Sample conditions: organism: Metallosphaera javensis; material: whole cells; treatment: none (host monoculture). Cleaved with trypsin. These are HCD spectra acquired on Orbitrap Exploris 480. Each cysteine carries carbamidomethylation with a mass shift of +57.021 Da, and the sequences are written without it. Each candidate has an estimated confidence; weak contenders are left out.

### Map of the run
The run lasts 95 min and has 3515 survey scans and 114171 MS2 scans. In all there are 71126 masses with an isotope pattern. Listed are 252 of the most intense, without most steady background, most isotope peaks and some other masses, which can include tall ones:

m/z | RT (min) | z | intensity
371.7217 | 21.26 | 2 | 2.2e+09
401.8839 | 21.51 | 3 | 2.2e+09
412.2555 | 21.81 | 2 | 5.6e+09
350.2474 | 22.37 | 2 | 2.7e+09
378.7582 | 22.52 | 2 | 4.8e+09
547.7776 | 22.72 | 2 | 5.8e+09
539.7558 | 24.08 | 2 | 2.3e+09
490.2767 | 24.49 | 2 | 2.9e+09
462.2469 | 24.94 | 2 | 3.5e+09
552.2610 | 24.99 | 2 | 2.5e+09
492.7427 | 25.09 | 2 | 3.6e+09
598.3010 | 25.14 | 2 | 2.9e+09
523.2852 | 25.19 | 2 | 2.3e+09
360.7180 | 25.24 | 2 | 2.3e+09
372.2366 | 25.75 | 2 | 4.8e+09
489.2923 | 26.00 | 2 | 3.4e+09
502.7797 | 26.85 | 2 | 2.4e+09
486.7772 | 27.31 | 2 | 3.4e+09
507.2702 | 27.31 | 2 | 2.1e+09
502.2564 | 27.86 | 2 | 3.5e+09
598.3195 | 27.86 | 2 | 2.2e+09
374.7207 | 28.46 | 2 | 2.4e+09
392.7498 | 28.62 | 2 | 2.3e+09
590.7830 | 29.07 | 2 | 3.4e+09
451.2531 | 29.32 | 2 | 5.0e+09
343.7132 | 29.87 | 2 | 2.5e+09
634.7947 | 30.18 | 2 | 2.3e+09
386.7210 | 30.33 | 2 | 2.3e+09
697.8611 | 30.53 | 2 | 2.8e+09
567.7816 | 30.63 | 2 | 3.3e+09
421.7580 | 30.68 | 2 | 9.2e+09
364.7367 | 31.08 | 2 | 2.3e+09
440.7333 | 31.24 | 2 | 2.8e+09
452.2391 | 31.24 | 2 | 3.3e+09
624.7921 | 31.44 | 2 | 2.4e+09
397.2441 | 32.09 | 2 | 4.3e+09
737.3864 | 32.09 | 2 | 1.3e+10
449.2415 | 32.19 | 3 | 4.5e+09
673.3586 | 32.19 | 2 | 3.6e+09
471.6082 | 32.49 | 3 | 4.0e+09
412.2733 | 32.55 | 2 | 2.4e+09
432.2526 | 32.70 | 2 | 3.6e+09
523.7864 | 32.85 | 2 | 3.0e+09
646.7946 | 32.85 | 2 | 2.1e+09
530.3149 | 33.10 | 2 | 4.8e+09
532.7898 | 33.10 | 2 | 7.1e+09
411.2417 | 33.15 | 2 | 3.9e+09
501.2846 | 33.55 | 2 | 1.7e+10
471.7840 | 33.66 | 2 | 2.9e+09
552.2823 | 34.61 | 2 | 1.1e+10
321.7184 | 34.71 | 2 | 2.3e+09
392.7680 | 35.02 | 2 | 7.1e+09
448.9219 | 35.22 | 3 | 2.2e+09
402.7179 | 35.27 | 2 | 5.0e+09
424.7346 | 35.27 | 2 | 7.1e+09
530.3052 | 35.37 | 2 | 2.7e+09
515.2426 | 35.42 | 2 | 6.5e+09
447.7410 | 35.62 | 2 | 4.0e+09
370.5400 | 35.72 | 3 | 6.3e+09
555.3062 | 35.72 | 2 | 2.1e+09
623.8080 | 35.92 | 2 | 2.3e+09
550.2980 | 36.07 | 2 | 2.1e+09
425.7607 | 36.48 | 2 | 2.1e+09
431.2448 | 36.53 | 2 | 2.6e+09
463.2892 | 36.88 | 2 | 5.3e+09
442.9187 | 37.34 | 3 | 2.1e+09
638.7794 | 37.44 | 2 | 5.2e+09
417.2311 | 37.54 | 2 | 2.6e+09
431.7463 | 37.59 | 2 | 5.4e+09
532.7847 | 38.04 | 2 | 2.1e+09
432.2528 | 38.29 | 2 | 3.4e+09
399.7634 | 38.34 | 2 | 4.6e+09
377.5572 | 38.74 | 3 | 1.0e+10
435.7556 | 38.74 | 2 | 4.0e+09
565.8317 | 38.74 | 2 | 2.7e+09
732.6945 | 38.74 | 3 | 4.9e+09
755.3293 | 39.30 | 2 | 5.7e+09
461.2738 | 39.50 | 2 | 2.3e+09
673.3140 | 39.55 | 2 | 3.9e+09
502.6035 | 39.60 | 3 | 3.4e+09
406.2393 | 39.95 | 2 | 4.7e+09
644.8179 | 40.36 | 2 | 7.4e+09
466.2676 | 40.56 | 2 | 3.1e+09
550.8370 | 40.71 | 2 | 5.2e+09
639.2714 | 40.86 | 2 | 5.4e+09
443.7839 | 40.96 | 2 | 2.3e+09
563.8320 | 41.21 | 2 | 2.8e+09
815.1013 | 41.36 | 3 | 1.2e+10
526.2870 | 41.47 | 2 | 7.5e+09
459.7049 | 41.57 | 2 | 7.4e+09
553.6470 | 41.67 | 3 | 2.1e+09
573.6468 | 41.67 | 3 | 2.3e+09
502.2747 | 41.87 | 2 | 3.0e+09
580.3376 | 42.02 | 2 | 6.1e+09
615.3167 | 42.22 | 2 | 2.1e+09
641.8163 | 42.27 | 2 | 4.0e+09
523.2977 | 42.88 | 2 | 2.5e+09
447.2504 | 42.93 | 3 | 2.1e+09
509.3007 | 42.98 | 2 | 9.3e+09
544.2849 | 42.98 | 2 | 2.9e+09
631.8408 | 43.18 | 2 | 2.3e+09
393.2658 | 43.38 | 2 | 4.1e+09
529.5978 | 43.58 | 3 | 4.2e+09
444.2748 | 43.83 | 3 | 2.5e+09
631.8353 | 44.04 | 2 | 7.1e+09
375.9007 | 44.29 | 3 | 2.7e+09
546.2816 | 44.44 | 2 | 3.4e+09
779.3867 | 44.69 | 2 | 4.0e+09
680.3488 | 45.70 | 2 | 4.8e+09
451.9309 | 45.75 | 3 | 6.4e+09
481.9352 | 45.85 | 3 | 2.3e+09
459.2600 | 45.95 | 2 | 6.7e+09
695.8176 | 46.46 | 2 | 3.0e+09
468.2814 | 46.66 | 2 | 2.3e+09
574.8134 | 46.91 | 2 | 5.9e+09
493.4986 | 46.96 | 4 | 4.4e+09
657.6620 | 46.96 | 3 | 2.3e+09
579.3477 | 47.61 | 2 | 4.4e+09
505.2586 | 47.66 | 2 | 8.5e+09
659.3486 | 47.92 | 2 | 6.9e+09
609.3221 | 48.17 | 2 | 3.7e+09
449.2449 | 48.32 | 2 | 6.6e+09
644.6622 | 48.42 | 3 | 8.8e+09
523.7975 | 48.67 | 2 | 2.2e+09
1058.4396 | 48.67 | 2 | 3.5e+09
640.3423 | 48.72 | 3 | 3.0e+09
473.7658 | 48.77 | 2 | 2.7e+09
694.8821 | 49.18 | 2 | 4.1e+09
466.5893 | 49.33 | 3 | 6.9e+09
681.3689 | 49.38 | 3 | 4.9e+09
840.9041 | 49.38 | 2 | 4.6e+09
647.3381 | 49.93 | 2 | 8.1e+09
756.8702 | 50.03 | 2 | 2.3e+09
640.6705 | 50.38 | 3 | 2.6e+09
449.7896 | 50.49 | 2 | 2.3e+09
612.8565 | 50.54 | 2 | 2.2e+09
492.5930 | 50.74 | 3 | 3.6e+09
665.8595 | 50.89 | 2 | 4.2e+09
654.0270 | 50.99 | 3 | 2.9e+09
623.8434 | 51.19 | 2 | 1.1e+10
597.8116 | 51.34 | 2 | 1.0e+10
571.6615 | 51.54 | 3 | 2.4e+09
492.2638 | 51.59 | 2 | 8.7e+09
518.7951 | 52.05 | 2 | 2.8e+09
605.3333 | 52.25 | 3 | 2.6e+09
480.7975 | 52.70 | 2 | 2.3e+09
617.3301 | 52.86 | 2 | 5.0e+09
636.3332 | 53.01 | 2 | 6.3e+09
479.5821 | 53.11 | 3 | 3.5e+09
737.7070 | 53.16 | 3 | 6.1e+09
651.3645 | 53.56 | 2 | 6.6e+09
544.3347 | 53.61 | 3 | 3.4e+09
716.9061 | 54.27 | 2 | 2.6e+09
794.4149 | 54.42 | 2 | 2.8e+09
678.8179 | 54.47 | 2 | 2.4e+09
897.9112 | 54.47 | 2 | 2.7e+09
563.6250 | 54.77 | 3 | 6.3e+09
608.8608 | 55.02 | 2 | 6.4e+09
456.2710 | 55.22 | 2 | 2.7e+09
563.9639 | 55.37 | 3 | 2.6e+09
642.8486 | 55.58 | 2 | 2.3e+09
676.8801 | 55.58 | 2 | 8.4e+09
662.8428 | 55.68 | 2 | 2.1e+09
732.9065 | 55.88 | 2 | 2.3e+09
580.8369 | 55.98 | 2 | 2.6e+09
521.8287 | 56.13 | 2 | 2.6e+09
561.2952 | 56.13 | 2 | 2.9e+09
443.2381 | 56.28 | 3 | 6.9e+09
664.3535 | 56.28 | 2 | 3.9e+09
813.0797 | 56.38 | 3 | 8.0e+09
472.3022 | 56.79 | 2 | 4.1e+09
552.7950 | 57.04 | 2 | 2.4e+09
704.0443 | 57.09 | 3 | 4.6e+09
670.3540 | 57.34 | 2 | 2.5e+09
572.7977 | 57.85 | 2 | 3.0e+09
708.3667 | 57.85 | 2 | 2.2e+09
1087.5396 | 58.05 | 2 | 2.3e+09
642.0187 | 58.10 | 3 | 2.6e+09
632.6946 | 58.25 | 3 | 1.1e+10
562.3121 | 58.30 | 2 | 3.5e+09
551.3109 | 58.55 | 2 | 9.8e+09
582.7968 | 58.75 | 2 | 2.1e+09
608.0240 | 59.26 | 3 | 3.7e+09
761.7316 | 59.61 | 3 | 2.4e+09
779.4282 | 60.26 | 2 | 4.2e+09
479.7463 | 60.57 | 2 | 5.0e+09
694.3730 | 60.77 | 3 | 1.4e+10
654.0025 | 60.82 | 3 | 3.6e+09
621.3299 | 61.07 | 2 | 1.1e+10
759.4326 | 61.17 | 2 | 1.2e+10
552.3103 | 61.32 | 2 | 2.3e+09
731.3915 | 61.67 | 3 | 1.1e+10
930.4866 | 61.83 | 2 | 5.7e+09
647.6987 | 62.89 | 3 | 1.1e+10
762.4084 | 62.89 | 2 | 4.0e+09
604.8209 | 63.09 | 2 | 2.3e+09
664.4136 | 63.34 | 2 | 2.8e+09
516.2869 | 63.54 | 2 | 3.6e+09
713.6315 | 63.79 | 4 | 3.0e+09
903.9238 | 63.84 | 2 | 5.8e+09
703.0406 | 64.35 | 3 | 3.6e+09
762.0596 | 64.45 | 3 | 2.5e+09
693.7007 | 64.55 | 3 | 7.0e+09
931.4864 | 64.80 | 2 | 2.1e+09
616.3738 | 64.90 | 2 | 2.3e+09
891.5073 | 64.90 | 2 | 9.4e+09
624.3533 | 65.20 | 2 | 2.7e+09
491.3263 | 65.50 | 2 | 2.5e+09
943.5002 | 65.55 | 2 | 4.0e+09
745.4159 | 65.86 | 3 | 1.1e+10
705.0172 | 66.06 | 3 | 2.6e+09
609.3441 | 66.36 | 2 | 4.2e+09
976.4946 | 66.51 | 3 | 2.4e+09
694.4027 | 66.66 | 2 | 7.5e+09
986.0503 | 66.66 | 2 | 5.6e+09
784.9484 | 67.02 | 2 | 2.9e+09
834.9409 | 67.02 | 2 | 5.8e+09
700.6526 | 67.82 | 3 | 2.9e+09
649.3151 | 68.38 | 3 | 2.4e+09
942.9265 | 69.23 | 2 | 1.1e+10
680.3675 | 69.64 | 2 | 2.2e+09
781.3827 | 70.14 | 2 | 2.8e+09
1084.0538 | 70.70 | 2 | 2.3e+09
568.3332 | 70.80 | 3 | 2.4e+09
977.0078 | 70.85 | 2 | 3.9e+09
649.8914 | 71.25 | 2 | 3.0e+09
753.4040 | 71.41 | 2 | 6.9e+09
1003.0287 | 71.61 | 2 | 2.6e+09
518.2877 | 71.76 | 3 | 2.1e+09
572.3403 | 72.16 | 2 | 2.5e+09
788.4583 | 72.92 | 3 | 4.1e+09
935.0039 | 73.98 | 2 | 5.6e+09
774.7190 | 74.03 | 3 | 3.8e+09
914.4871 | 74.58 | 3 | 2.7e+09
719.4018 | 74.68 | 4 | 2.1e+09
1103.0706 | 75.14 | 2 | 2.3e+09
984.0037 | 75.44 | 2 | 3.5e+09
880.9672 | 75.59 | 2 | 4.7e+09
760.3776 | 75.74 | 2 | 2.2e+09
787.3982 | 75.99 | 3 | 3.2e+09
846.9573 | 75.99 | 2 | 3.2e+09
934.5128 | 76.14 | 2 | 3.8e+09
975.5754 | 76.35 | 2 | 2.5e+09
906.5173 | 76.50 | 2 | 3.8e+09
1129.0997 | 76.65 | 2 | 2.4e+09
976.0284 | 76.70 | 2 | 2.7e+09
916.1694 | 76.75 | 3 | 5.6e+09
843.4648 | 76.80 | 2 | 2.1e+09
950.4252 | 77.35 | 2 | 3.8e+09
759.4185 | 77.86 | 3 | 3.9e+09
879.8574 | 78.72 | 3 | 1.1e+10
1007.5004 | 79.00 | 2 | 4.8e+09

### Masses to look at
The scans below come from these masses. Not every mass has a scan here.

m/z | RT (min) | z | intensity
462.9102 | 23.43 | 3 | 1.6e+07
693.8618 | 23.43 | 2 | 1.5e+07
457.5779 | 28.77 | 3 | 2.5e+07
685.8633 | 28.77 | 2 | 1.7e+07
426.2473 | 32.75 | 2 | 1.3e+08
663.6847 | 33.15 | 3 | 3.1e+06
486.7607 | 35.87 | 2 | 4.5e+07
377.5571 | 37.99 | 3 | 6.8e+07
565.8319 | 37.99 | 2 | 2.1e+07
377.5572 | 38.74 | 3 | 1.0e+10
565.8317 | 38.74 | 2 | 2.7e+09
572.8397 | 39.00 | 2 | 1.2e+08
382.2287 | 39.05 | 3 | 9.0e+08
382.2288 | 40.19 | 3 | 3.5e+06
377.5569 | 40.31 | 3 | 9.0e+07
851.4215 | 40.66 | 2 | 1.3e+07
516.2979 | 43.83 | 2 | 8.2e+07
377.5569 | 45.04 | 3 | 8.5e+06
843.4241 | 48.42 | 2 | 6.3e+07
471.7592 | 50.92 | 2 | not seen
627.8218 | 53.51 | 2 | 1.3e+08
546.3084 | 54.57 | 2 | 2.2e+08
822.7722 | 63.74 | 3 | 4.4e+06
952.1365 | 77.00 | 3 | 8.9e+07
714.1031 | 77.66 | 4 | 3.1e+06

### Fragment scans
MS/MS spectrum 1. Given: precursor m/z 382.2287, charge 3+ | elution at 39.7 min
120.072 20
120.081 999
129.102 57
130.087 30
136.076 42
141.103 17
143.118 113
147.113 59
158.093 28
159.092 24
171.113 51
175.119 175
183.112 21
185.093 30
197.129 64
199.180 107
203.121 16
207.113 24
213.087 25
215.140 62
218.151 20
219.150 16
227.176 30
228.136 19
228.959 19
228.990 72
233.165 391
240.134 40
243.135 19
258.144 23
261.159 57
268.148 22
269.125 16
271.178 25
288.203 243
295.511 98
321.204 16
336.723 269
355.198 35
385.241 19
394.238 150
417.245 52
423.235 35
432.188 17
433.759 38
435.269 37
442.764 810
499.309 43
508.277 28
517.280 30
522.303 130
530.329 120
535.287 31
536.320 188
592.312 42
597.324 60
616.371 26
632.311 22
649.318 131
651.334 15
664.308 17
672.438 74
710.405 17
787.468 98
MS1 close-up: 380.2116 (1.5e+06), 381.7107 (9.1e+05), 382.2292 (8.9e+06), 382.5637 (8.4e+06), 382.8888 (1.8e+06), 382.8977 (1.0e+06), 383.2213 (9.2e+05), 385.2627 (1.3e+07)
Top hit: FLPDK[+14.0157]IEIR
Conf.: 90%
Peak labels:
120.081	F immonium
158.093	y1-NH3
175.119	y1
185.093	int. PD-CO
213.087	int. PD
215.140	int. IE-CO
233.165	a2
243.135	int. IE
258.144	int. DK[+14.0157]
261.159	b2
271.178	y2-NH3
288.203	y2
295.511	y7³⁺
336.723	y5²⁺
355.198	int. PDK[+14.0157]
394.238	y6²⁺
417.245	y3
433.759	y7-H2O²⁺
442.764	y7²⁺
499.309	y8²⁺
530.329	y4
597.324	int. PDK[+14.0157]IE
672.438	y5
710.405	int. PDK[+14.0157]IEI
787.468	y6

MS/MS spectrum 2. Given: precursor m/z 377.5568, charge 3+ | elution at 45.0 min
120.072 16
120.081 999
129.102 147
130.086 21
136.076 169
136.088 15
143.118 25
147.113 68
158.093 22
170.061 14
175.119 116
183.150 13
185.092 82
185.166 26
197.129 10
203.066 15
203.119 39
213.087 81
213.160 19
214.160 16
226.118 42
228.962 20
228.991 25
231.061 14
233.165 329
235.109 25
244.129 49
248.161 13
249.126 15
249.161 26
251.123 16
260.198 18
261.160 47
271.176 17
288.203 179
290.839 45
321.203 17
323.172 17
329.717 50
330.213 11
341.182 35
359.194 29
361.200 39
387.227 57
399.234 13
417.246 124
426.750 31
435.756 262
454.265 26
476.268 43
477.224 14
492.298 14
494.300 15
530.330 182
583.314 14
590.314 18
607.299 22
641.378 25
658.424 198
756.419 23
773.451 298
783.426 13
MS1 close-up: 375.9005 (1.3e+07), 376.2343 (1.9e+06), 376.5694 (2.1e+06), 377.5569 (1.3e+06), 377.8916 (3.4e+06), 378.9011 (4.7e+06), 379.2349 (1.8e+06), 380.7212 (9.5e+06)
Against scan 1, this peptide measures about 14.02 Da lighter. Shared peaks include that scan's b2, y1, y2, y3 and y4. Moved by the same mass, divided by the ion's charge: scan 1's y5 to 658.424, y5²⁺ to 329.717, y6 to 773.451, y6²⁺ to 387.227, y7²⁺ to 435.756.
Top hit: FLPDKIEIR
Conf.: 99%
Peak labels:
120.081	F immonium
158.093	y1-NH3
175.119	y1
185.092	int. PD-CO
213.087	int. PD
233.165	a2
244.129	int. DK
261.160	b2
271.176	y2-NH3
288.203	y2
290.839	y7³⁺
321.203	y5-NH3²⁺
329.717	y5²⁺
341.182	int. PDK
387.227	y6²⁺
399.234	y3-H2O
417.246	y3
426.750	y7-H2O²⁺
435.756	y7²⁺
454.265	int. LPDK
492.298	y8²⁺
530.330	y4
658.424	y5
756.419	y6-NH3
773.451	y6

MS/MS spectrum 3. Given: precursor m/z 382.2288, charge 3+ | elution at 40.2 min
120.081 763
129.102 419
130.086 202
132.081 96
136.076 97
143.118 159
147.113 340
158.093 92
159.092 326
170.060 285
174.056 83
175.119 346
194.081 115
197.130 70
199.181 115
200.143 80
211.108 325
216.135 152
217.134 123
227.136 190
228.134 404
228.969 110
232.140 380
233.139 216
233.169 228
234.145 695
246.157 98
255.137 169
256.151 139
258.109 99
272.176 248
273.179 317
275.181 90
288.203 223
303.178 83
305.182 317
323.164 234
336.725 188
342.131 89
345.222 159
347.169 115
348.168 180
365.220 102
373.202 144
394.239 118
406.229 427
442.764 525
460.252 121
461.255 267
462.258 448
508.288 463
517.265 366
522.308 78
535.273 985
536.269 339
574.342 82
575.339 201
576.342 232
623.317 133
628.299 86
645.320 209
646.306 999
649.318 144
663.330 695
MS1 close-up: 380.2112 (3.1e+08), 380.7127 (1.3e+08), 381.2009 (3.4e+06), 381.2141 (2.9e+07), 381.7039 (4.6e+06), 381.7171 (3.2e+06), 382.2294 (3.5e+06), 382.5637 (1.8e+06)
Top hit: FLPDK[+14.0157]IEIR
Conf.: 50%
Other contenders: FLPDKIE[+14.0157]IR 20%
These differ only in where the modification sits.
Peak labels, assuming the first:
120.081	F immonium
158.093	y1-NH3
175.119	y1
288.203	y2
336.725	y5²⁺
394.239	y6²⁺
442.764	y7²⁺

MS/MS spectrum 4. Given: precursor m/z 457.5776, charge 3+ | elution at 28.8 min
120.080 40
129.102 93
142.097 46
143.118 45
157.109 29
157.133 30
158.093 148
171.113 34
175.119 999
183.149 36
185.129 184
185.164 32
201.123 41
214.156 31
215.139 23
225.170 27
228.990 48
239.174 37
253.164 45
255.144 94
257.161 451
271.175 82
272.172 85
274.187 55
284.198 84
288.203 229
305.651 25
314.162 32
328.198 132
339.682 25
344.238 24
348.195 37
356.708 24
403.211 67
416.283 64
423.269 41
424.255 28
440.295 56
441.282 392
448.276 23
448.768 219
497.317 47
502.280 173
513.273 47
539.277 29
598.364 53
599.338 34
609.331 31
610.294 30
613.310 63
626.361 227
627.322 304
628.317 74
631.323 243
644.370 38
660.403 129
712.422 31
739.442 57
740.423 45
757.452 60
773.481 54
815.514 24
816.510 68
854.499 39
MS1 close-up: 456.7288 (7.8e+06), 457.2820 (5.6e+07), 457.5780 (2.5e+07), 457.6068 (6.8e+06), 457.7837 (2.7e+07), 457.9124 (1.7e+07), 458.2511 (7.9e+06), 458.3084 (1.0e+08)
Top hit: LRENNIEVMPR
Conf.: 99%
Peak labels:
157.109	y1-H2O
158.093	y1-NH3
175.119	y1
253.164	b2-NH3
255.144	y2-NH3
272.172	y2
305.651	b5-NH3²⁺
314.162	b5²⁺
403.211	y3
502.280	y4
513.273	b4
610.294	b5-NH3
613.310	y5-H2O
627.322	b5
631.323	y5
Another precursor seems to contribute: RLNLELR, charge 2, m/z 457.28; its peaks: y2 288.203, b4 497.317, b5 626.361, y5 644.370, b6 739.442, y6 757.452

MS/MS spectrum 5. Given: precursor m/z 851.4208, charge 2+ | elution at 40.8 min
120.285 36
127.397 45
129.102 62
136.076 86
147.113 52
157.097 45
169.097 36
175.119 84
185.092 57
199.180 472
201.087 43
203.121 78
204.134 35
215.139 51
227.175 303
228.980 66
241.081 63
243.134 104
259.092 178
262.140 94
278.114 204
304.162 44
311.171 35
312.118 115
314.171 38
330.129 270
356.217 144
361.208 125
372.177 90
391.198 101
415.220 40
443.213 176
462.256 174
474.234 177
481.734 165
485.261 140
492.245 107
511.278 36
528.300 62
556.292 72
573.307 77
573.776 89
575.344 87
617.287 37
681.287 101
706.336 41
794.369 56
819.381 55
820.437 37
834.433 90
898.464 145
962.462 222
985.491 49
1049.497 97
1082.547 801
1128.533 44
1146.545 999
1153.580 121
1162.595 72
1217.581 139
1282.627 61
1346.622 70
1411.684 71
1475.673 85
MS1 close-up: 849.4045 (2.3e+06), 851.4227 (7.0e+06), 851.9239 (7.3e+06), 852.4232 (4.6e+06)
Top hit: LIEEAPSPAITM[+15.9949]EER
Conf.: 99%
Peak labels:
157.097	int. PS-CO
169.097	int. AP
175.119	y1
185.092	int. PS
199.180	a2
201.087	int. EA
215.139	int. IT
227.175	b2
241.081	int. EE-H2O
243.134	int. IE
259.092	int. EE
304.162	y2
312.118	int. EEA-H2O
330.129	int. EEA
356.217	b3
372.177	int. IEE
443.213	int. IEEA
481.734	y8²⁺
485.261	b4
528.300	a5
556.292	b5
573.776	y10²⁺
617.287	y5-CH4SO
681.287	y5
794.369	y6
898.464	y8-CH4SO
962.462	y8
985.491	y9-CH4SO
1049.497	y9
1082.547	y10-CH4SO
1128.533	y10-H2O
1146.545	y10
1153.580	y11-CH4SO
1217.581	y11
1282.627	y12-CH4SO
1346.622	y12
1475.673	y13

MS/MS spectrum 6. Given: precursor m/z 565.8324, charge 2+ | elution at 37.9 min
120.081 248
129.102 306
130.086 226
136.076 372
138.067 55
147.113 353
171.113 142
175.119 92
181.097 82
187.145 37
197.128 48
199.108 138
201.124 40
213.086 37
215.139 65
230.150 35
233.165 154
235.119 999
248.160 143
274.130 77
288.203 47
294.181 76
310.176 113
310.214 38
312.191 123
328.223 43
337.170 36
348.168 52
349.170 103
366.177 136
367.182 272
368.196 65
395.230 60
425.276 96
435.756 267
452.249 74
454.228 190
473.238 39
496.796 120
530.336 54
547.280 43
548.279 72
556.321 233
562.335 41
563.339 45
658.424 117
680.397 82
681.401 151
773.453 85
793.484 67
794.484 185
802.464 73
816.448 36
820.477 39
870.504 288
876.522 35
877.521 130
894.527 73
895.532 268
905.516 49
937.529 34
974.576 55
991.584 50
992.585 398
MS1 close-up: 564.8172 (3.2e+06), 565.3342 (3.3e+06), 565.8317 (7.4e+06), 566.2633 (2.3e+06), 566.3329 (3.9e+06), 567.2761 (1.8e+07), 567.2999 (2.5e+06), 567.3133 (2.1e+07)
The same neutral mass as scan 2, in a different charge state, but 7 min earlier. Recurring here: scan 2's y1, y2, y5, y6 and y7²⁺.
Top hit: FLPDKIEIR
Conf.: 99%
Peak labels:
120.081	F immonium
175.119	y1
233.165	a2
288.203	y2
435.756	y7²⁺
473.238	b4
658.424	y5
773.453	y6
870.504	y7

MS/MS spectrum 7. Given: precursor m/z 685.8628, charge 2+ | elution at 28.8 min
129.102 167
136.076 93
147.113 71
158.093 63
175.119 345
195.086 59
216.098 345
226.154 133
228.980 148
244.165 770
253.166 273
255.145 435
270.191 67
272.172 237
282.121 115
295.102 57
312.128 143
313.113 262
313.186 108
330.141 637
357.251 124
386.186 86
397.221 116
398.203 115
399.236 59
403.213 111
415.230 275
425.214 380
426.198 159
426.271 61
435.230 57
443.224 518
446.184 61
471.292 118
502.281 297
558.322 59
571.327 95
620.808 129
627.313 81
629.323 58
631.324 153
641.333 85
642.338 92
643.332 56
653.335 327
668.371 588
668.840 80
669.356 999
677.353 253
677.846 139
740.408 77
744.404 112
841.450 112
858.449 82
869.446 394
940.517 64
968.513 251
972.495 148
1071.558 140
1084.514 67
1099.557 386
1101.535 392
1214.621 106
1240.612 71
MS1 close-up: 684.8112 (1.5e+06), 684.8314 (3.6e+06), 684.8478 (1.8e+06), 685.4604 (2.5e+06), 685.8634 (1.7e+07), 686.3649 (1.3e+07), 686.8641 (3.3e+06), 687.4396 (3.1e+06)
Same neutral mass as scan 4, at another charge and at about the same time. The peaks in common include that scan's b5, y1, y2, y3, y4 and y5.
Top hit: LRENNIEVMPR
Conf.: 99%
Peak labels:
158.093	y1-NH3
175.119	y1
253.166	b2-NH3
255.145	y2-NH3
270.191	b2
272.172	y2
386.186	y3-NH3
399.236	b3
403.213	y3
435.230	b7²⁺
502.281	y4
620.808	y10-NH3²⁺
627.313	b5
629.323	y10²⁺
631.324	y5
677.353	precursor-NH3²⁺
740.408	b6
744.404	y6
841.450	a7
858.449	y7
869.446	b7
940.517	a8
968.513	b8
972.495	y8
1071.558	a9
1084.514	y9-NH3
1099.557	b9
1101.535	y9
1240.612	y10-NH3

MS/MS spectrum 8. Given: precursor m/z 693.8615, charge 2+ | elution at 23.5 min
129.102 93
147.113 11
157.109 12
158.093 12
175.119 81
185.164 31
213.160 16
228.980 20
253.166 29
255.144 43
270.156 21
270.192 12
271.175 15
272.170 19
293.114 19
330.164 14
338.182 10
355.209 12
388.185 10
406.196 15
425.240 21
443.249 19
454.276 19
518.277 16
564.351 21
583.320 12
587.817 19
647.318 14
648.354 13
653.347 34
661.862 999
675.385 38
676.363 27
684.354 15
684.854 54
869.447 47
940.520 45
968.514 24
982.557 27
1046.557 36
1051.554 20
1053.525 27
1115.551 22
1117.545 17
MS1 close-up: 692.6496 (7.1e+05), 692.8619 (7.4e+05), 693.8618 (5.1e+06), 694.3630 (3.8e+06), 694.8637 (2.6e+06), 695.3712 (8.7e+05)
Against scan 7, this peptide measures about 16.00 Da heavier. The peaks in common include that scan's b2, b7, b8, y1 and y2. Moved by the same mass: scan 7's b9 to 1115.551, y4 to 518.277, y5 to 647.318.
Top hit: LRENNIEVM[+15.9949]PR
Conf.: 99%
Peak labels:
157.109	y1-H2O
158.093	y1-NH3
175.119	y1
253.166	b2-NH3
255.144	y2-NH3
270.192	b2
272.170	y2
355.209	y3-CH4SO
454.276	y4-CH4SO
518.277	y4
583.320	y5-CH4SO
647.318	y5
661.862	precursor-CH4SO²⁺
684.854	precursor-H2O²⁺
869.447	b7
940.520	a8
968.514	b8
1051.554	b9-CH4SO
1053.525	y9-CH4SO
1115.551	b9

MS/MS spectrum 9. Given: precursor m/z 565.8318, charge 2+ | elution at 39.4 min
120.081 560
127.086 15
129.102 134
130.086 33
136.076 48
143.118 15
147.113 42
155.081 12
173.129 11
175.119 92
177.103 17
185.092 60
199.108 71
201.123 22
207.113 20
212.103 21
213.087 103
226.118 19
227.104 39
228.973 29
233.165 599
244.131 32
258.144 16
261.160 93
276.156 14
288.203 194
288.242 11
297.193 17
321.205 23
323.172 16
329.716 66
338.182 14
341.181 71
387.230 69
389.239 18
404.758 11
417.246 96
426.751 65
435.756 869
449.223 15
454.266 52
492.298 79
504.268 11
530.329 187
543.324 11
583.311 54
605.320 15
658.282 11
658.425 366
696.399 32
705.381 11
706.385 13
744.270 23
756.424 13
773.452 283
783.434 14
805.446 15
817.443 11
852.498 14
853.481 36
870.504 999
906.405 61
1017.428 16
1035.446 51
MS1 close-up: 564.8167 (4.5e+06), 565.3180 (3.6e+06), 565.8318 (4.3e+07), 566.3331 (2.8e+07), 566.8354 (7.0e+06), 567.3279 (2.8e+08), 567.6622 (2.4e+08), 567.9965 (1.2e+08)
The same neutral mass as scan 2, at another charge, but 6 min earlier. Shared peaks include that scan's y3, y4, y5, y5²⁺, y6, y6²⁺, y7²⁺ and y8²⁺.
Top hit: FLPDKIEIR
Conf.: 99%
Peak labels:
120.081	F immonium
175.119	y1
185.092	int. PD-CO
213.087	int. PD
233.165	a2
244.131	int. DK
261.160	b2
288.203	y2
321.205	y5-NH3²⁺
329.716	y5²⁺
341.181	int. PDK
387.230	y6²⁺
417.246	y3
426.751	y7-H2O²⁺
435.756	y7²⁺
454.266	int. LPDK
492.298	y8²⁺
530.329	y4
583.311	int. PDKIE
658.425	y5
756.424	y6-NH3
773.452	y6
852.498	y7-H2O
853.481	y7-NH3
870.504	y7

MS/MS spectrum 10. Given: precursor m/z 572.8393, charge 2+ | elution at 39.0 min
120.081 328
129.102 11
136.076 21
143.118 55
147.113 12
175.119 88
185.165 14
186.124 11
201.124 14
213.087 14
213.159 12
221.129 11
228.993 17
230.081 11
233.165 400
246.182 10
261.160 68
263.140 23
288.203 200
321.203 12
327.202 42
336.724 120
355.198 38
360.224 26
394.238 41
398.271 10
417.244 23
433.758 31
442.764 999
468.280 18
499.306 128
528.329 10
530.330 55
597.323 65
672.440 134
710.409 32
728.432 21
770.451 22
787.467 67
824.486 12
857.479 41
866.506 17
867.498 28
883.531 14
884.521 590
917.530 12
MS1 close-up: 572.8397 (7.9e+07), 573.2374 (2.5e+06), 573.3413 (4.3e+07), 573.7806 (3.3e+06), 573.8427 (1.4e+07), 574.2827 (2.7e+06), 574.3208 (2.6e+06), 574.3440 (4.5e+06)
Same neutral mass as scan 1, at another charge. The peaks in common include that scan's y3, y4, y5, y5²⁺, y6, y6²⁺, y7²⁺ and y8²⁺.
Top hit: FLPDK[+14.0157]IEIR
Conf.: 90%
Peak labels:
120.081	F immonium
175.119	y1
213.087	int. PD
233.165	a2
261.160	b2
288.203	y2
336.724	y5²⁺
355.198	int. PDK[+14.0157]
394.238	y6²⁺
417.244	y3
433.758	y7-H2O²⁺
442.764	y7²⁺
468.280	int. LPDK[+14.0157]
499.306	y8²⁺
530.330	y4
597.323	int. PDK[+14.0157]IE
672.440	y5
710.409	int. PDK[+14.0157]IEI
728.432	b6
787.467	y6
857.479	b7
866.506	y7-H2O
867.498	y7-NH3
884.521	y7

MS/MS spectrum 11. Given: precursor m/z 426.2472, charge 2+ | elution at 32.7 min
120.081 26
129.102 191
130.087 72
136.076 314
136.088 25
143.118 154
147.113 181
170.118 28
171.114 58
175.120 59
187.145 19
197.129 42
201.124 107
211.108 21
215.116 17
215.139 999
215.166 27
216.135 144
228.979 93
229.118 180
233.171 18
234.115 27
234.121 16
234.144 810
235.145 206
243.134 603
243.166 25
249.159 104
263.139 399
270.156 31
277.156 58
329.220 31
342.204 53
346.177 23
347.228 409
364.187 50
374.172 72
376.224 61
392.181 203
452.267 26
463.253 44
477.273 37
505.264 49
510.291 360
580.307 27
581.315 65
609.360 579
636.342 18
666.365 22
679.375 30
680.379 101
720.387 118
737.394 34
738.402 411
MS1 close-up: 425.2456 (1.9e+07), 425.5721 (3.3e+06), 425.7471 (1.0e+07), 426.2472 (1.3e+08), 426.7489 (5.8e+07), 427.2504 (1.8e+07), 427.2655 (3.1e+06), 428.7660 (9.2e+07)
Top hit: LEVYISK
Conf.: 99%
Peak labels:
129.102	y1-H2O
130.087	y1-NH3
136.076	Y immonium
147.113	y1
201.124	int. IS
211.108	int. EV-H2O
215.139	a2
216.135	y2-H2O
229.118	int. EV
234.144	y2
235.145	int. VY-CO
243.134	b2
249.159	int. YI-CO
263.139	int. VY
277.156	int. YI
329.220	y3-H2O
342.204	b3
346.177	int. YIS-H2O
347.228	y3
364.187	int. YIS
374.172	int. EVY-H2O
376.224	int. VYI
392.181	int. EVY
463.253	int. VYIS
477.273	a4
505.264	b4
510.291	y4
609.360	y5
720.387	y6-H2O
738.402	y6

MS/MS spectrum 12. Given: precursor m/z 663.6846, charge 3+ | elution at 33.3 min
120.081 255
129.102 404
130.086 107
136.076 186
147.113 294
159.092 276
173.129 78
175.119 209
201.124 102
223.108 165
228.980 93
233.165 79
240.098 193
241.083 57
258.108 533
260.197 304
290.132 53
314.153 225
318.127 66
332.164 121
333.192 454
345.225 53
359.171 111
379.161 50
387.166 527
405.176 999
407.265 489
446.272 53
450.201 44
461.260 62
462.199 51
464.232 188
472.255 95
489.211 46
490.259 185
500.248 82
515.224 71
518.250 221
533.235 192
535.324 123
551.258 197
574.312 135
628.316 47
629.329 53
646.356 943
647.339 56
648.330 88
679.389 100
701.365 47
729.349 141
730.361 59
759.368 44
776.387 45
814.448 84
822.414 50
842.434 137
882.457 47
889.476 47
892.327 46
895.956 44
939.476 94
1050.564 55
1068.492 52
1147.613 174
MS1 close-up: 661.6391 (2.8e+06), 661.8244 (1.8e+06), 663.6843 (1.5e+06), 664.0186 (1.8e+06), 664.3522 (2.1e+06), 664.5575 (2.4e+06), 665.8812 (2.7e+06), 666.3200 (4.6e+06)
Top hit: no confident match

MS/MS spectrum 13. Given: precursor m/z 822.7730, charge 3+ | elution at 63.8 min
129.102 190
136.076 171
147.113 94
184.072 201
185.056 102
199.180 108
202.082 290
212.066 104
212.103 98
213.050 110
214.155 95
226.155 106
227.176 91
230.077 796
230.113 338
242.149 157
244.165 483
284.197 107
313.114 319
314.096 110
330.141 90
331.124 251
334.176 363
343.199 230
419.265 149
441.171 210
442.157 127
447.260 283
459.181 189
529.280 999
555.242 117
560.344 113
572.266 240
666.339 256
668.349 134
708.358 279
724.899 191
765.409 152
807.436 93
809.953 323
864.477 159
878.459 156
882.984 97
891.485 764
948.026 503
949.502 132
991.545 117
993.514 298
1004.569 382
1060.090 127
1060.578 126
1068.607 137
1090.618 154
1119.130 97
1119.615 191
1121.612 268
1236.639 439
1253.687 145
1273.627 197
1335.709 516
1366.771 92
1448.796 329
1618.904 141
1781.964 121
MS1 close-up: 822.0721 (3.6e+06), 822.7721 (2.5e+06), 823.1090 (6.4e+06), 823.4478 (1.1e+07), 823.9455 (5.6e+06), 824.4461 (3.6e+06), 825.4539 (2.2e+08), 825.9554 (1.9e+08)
Top hit: NDTQLIYGIIVDKEVVHPGMPK
Conf.: 99%
Peak labels:
129.102	y1-H2O
136.076	Y immonium
147.113	y1
199.180	int. LI-CO
202.082	a2
212.066	b2-H2O
212.103	int. TQ-H2O
213.050	b2-NH3
214.155	int. QL-CO
226.155	y2-H2O
227.176	int. LI
230.077	b2
230.113	int. TQ
242.149	int. QL
244.165	y2
284.197	int. GII
313.114	b3-H2O
314.096	b3-NH3
331.124	b3
334.176	int. IYG
343.199	int. TQL
441.171	b4-H2O
442.157	b4-NH3
447.260	int. LIYG
459.181	b4
529.280	y5
555.242	b5-NH3
572.266	b5
666.339	y6
724.899	y13²⁺
765.409	y7
809.953	y15²⁺
864.477	y8
891.485	y16²⁺
948.026	y17²⁺
993.514	y9
1004.569	y18²⁺
1060.090	y19-NH3²⁺
1068.607	y19²⁺
1119.130	y20²⁺
1121.612	y10
1236.639	y11
1335.709	y12
1448.796	y13
1618.904	y15
1781.964	y16

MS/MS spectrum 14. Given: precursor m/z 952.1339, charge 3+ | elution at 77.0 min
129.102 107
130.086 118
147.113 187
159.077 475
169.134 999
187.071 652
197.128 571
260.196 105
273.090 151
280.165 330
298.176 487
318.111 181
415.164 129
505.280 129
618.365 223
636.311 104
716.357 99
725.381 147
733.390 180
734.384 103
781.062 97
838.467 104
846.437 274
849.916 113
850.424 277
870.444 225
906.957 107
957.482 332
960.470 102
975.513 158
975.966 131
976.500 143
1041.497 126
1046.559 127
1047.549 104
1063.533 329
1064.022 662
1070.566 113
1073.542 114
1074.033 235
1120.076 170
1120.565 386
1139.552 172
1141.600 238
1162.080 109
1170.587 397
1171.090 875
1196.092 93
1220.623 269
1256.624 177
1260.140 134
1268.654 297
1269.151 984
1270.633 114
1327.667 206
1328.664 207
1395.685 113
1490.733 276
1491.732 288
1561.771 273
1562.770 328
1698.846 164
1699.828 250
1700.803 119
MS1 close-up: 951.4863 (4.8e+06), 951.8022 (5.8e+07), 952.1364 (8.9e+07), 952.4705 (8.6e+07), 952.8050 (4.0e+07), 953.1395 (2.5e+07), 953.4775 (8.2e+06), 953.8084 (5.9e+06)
Top hit: DAMPVTLGQELHAYADALSHDLNMLK with an M+1 precursor
Conf.: 80%
Other contenders: DAMPVTLGQ[+0.9840]ELHAYADALSHDLNMLK 20%
Deamidation and a 13C precursor both add about 1 Da.
Peak labels, assuming the first:
129.102	y1-H2O
130.086	y1-NH3
147.113	y1
159.077	a2
187.071	b2
260.196	y2
280.165	int. PVT-H2O
298.176	int. PVT
318.111	b3
415.164	b4
505.280	y4
618.365	y5
716.357	y6-NH3
733.390	y6
849.916	y15²⁺
850.424	y15²⁺ isotope
870.444	y7
957.482	y8
1070.566	y9
1141.600	y10
1162.080	y21-NH3²⁺
1170.587	y21²⁺
1171.090	y21²⁺ isotope
1256.624	y11
1260.140	y23-NH3²⁺
1268.654	y23²⁺
1269.151	y23²⁺ isotope
1327.667	y12
1328.664	y12 isotope
1490.733	y13
1491.732	y13 isotope
1561.771	y14
1562.770	y14 isotope

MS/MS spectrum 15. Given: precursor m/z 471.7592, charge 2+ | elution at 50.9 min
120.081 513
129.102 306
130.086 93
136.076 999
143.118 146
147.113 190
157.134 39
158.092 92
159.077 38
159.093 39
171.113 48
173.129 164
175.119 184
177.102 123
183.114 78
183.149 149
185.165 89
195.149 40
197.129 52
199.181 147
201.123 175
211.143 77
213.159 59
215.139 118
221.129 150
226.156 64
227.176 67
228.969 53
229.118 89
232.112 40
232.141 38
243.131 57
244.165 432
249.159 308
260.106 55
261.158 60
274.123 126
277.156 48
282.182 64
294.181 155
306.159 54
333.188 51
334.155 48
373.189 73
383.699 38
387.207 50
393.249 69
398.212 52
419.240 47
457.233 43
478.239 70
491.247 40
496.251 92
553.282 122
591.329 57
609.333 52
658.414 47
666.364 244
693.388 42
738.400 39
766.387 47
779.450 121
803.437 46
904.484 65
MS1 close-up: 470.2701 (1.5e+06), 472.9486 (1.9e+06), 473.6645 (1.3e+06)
Top hit: YLICVFK
Conf.: 95%
Peak labels:
120.081	F immonium
129.102	y1-H2O
130.086	y1-NH3
136.076	Y immonium
147.113	y1
249.159	a2
277.156	b2
294.181	y2
373.189	int. ICV
387.207	int. LIC
393.249	y3
553.282	y4
666.364	y5
779.450	y6

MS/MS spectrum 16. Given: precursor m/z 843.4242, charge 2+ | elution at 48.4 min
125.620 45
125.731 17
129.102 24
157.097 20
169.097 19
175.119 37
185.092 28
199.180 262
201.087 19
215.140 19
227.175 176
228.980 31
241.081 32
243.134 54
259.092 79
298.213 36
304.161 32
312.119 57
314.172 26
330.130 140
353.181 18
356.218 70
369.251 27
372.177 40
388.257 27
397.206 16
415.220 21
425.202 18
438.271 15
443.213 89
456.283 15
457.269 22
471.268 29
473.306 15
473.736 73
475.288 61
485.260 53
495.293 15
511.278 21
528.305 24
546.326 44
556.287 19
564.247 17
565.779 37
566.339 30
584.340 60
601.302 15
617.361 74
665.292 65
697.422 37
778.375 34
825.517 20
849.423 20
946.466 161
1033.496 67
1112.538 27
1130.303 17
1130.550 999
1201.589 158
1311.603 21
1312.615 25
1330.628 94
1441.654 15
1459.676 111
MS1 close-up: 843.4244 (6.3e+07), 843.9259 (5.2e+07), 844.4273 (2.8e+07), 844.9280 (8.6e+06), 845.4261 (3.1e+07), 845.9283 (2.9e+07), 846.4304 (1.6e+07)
Relative to scan 5, this peptide measures about 15.99 Da lighter. Recurring here: scan 5's b2, b3, b4, y1 and y2. Moved by the same mass, divided by the ion's charge: scan 5's y5 to 665.292, y6 to 778.375, y8 to 946.466, y8²⁺ to 473.736, y9 to 1033.496.
Top hit: LIEEAPSPAITMEER
Conf.: 99%
Peak labels:
157.097	int. PS-CO
169.097	int. AP
175.119	y1
185.092	int. PS
199.180	a2
201.087	int. EA
215.140	int. IT
227.175	b2
241.081	int. EE-H2O
243.134	int. IE
259.092	int. EE
304.161	y2
312.119	int. EEA-H2O
330.130	int. EEA
353.181	int. APSP
356.218	b3
372.177	int. IEE
443.213	int. IEEA
457.269	a4
473.736	y8²⁺
485.260	b4
564.247	y4
565.779	y10²⁺
601.302	y11²⁺
665.292	y5
778.375	y6
946.466	y8
1033.496	y9
1112.538	y10-H2O
1130.550	y10
1201.589	y11
1312.615	y12-H2O
1330.628	y12
1441.654	y13-H2O
1459.676	y13

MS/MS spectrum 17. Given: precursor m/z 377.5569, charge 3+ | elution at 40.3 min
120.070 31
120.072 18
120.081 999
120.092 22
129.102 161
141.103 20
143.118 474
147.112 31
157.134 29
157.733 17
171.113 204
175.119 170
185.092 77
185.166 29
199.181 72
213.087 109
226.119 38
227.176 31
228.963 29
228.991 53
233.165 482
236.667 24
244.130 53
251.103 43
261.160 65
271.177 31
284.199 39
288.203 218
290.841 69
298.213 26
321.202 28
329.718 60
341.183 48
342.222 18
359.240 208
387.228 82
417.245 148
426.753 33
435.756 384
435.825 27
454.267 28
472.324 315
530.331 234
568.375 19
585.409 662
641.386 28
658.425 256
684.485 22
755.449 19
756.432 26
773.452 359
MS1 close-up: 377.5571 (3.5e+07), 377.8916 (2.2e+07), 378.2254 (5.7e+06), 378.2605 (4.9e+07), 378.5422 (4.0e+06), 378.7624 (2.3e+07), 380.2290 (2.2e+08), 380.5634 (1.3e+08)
Same neutral mass as scan 9, in a different charge state. Shared peaks include scan 9's y2, y3, y4, y5, y5²⁺, y6, y6²⁺ and y7²⁺.
Top hit: FLPDKIEIR
Conf.: 99%
Peak labels:
120.081	F immonium
175.119	y1
185.092	int. PD-CO
213.087	int. PD
233.165	a2
244.130	int. DK
261.160	b2
271.177	y2-NH3
288.203	y2
290.841	y7³⁺
321.202	y5-NH3²⁺
329.718	y5²⁺
341.183	int. PDK
387.228	y6²⁺
417.245	y3
426.753	y7-H2O²⁺
435.756	y7²⁺
454.267	int. LPDK
530.331	y4
658.425	y5
755.449	y6-H2O
756.432	y6-NH3
773.452	y6

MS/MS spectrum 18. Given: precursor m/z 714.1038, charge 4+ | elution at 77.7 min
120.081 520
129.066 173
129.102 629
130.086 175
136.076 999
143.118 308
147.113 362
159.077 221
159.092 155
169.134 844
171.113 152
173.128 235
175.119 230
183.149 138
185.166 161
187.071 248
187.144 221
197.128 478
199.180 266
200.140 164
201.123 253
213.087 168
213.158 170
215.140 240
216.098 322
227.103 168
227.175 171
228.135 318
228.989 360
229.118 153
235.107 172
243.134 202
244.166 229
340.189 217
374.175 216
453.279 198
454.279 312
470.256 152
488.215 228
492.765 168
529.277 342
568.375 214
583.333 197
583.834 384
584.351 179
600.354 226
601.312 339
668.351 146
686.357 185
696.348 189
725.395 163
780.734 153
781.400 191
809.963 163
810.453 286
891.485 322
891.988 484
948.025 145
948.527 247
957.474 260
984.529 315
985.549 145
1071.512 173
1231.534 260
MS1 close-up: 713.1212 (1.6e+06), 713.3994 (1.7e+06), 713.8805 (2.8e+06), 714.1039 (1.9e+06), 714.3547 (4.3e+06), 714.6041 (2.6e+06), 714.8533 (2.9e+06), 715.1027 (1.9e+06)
Top hit: DAMPVTLGQELHAYADALSHDLNMLK
Conf.: 60%
Peak labels:
129.102	y1-H2O
130.086	y1-NH3
136.076	Y immonium
147.113	y1
159.077	a2
187.071	b2
780.734	y21³⁺
781.400	y14²⁺
957.474	y8

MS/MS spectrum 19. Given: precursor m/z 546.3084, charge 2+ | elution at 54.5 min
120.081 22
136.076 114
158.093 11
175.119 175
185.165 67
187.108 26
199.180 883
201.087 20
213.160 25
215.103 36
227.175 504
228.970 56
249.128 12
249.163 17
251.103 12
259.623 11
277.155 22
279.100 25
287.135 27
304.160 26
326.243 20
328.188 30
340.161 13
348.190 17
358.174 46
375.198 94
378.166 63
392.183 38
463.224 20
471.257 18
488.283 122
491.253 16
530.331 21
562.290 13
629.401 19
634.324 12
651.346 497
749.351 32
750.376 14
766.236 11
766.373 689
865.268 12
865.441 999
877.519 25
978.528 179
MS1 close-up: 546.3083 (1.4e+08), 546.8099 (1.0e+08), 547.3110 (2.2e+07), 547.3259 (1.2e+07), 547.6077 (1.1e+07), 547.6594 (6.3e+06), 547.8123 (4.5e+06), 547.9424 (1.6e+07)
Top hit: LLVDYLAER
Conf.: 99%
Peak labels:
136.076	Y immonium
158.093	y1-NH3
175.119	y1
185.165	int. LV-CO
187.108	int. VD-CO
199.180	a2
201.087	int. AE
213.160	int. LV
215.103	int. VD
227.175	b2
251.103	int. DY-CO
277.155	int. YL
279.100	int. DY
287.135	y2-NH3
304.160	y2
326.243	b3
328.188	int. LVD
348.190	int. YLA
358.174	y3-NH3
375.198	y3
378.166	int. VDY
392.183	int. DYL
471.257	y4-NH3
488.283	y4
491.253	int. LVDY
634.324	y5-NH3
651.346	y5
749.351	y6-NH3
766.373	y6
865.441	y7
978.528	y8

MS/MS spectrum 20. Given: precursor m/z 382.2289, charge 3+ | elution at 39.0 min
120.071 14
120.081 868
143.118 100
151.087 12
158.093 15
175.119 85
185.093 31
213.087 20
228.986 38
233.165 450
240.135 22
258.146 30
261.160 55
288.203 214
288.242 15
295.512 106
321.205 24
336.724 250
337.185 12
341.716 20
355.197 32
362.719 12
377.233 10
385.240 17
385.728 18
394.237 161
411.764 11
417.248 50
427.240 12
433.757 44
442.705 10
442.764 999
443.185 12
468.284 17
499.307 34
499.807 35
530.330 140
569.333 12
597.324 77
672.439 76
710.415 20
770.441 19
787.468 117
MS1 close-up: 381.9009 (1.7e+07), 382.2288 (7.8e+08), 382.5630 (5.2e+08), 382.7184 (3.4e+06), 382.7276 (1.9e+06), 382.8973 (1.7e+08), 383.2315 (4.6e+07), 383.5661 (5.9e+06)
The same precursor as scan 1. Shared peaks include that scan's y4, y5, y5²⁺, y6, y6²⁺, y7²⁺, y7³⁺ and y8²⁺.
Top hit: FLPDK[+14.0157]IEIR
Conf.: 90%
Peak labels:
120.081	F immonium
158.093	y1-NH3
175.119	y1
185.093	int. PD-CO
213.087	int. PD
233.165	a2
258.146	int. DK[+14.0157]
261.160	b2
288.203	y2
295.512	y7³⁺
336.724	y5²⁺
355.197	int. PDK[+14.0157]
385.728	y6-NH3²⁺
394.237	y6²⁺
417.248	y3
433.757	y7-H2O²⁺
442.764	y7²⁺
468.284	int. LPDK[+14.0157]
499.307	y8²⁺
499.807	y8²⁺ isotope
530.330	y4
597.324	int. PDK[+14.0157]IE
672.439	y5
770.441	y6-NH3
787.468	y6

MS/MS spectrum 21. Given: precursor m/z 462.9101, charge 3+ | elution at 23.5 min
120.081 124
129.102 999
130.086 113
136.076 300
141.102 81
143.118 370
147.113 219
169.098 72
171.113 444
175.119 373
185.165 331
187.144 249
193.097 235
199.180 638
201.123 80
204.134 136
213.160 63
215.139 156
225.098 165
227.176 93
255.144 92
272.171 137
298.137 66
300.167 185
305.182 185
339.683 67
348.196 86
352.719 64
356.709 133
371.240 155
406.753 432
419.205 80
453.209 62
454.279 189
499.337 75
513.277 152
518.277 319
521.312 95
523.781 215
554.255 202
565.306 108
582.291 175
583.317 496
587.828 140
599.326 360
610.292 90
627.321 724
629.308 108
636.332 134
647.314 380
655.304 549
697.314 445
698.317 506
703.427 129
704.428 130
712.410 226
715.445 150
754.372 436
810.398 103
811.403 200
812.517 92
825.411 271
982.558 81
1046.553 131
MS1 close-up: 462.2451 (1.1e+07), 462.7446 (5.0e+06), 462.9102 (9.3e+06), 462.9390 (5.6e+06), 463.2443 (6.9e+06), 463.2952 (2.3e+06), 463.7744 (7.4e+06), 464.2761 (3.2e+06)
Same neutral mass as scan 8, in a different charge state and at about the same time. Recurring here: that scan's y1, y2, y4 and y5.
Top hit: LRENNIEVM[+15.9949]PR
Conf.: 99%
Peak labels:
175.119	y1
255.144	y2-NH3
272.171	y2
371.240	a3
419.205	y3
454.279	y4-CH4SO
513.277	b4
518.277	y4
583.317	y5-CH4SO
599.326	a5
610.292	b5-NH3
627.321	b5
629.308	y5-H2O
647.314	y5
Another precursor seems to contribute: IIDGGYTGK, charge 2, m/z 462.25; its peaks: y1 147.113, y2 204.134, b2 227.176, y3 305.182, y6 582.291, y7 697.314, y8 810.398

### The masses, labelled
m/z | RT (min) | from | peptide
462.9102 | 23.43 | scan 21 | LRENNIEVM[+15.9949]PR
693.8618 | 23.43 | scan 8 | LRENNIEVM[+15.9949]PR
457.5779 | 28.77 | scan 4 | LRENNIEVMPR
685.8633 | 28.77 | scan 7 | LRENNIEVMPR
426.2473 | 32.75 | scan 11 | LEVYISK
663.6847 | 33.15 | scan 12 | unknown
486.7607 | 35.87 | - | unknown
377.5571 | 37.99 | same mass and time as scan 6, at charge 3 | FLPDKIEIR
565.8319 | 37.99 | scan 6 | FLPDKIEIR
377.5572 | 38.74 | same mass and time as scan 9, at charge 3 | FLPDKIEIR
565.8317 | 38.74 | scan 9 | FLPDKIEIR
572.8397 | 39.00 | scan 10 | FLPDK[+14.0157]IEIR
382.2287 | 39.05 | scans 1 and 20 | FLPDK[+14.0157]IEIR
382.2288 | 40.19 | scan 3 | FLPDK[+14.0157]IEIR (only a guess)
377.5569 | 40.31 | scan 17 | FLPDKIEIR
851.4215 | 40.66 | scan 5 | LIEEAPSPAITM[+15.9949]EER
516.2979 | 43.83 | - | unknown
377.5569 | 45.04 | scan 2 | FLPDKIEIR
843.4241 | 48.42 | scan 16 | LIEEAPSPAITMEER
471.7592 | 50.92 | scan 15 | YLICVFK
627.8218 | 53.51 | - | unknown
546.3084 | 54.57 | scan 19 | LLVDYLAER
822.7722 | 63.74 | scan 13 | NDTQLIYGIIVDKEVVHPGMPK
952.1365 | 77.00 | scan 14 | DAMPVTLGQELHAYADALSHDLNMLK with an M+1 precursor (uncertain)
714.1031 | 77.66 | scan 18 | DAMPVTLGQELHAYADALSHDLNMLK (uncertain)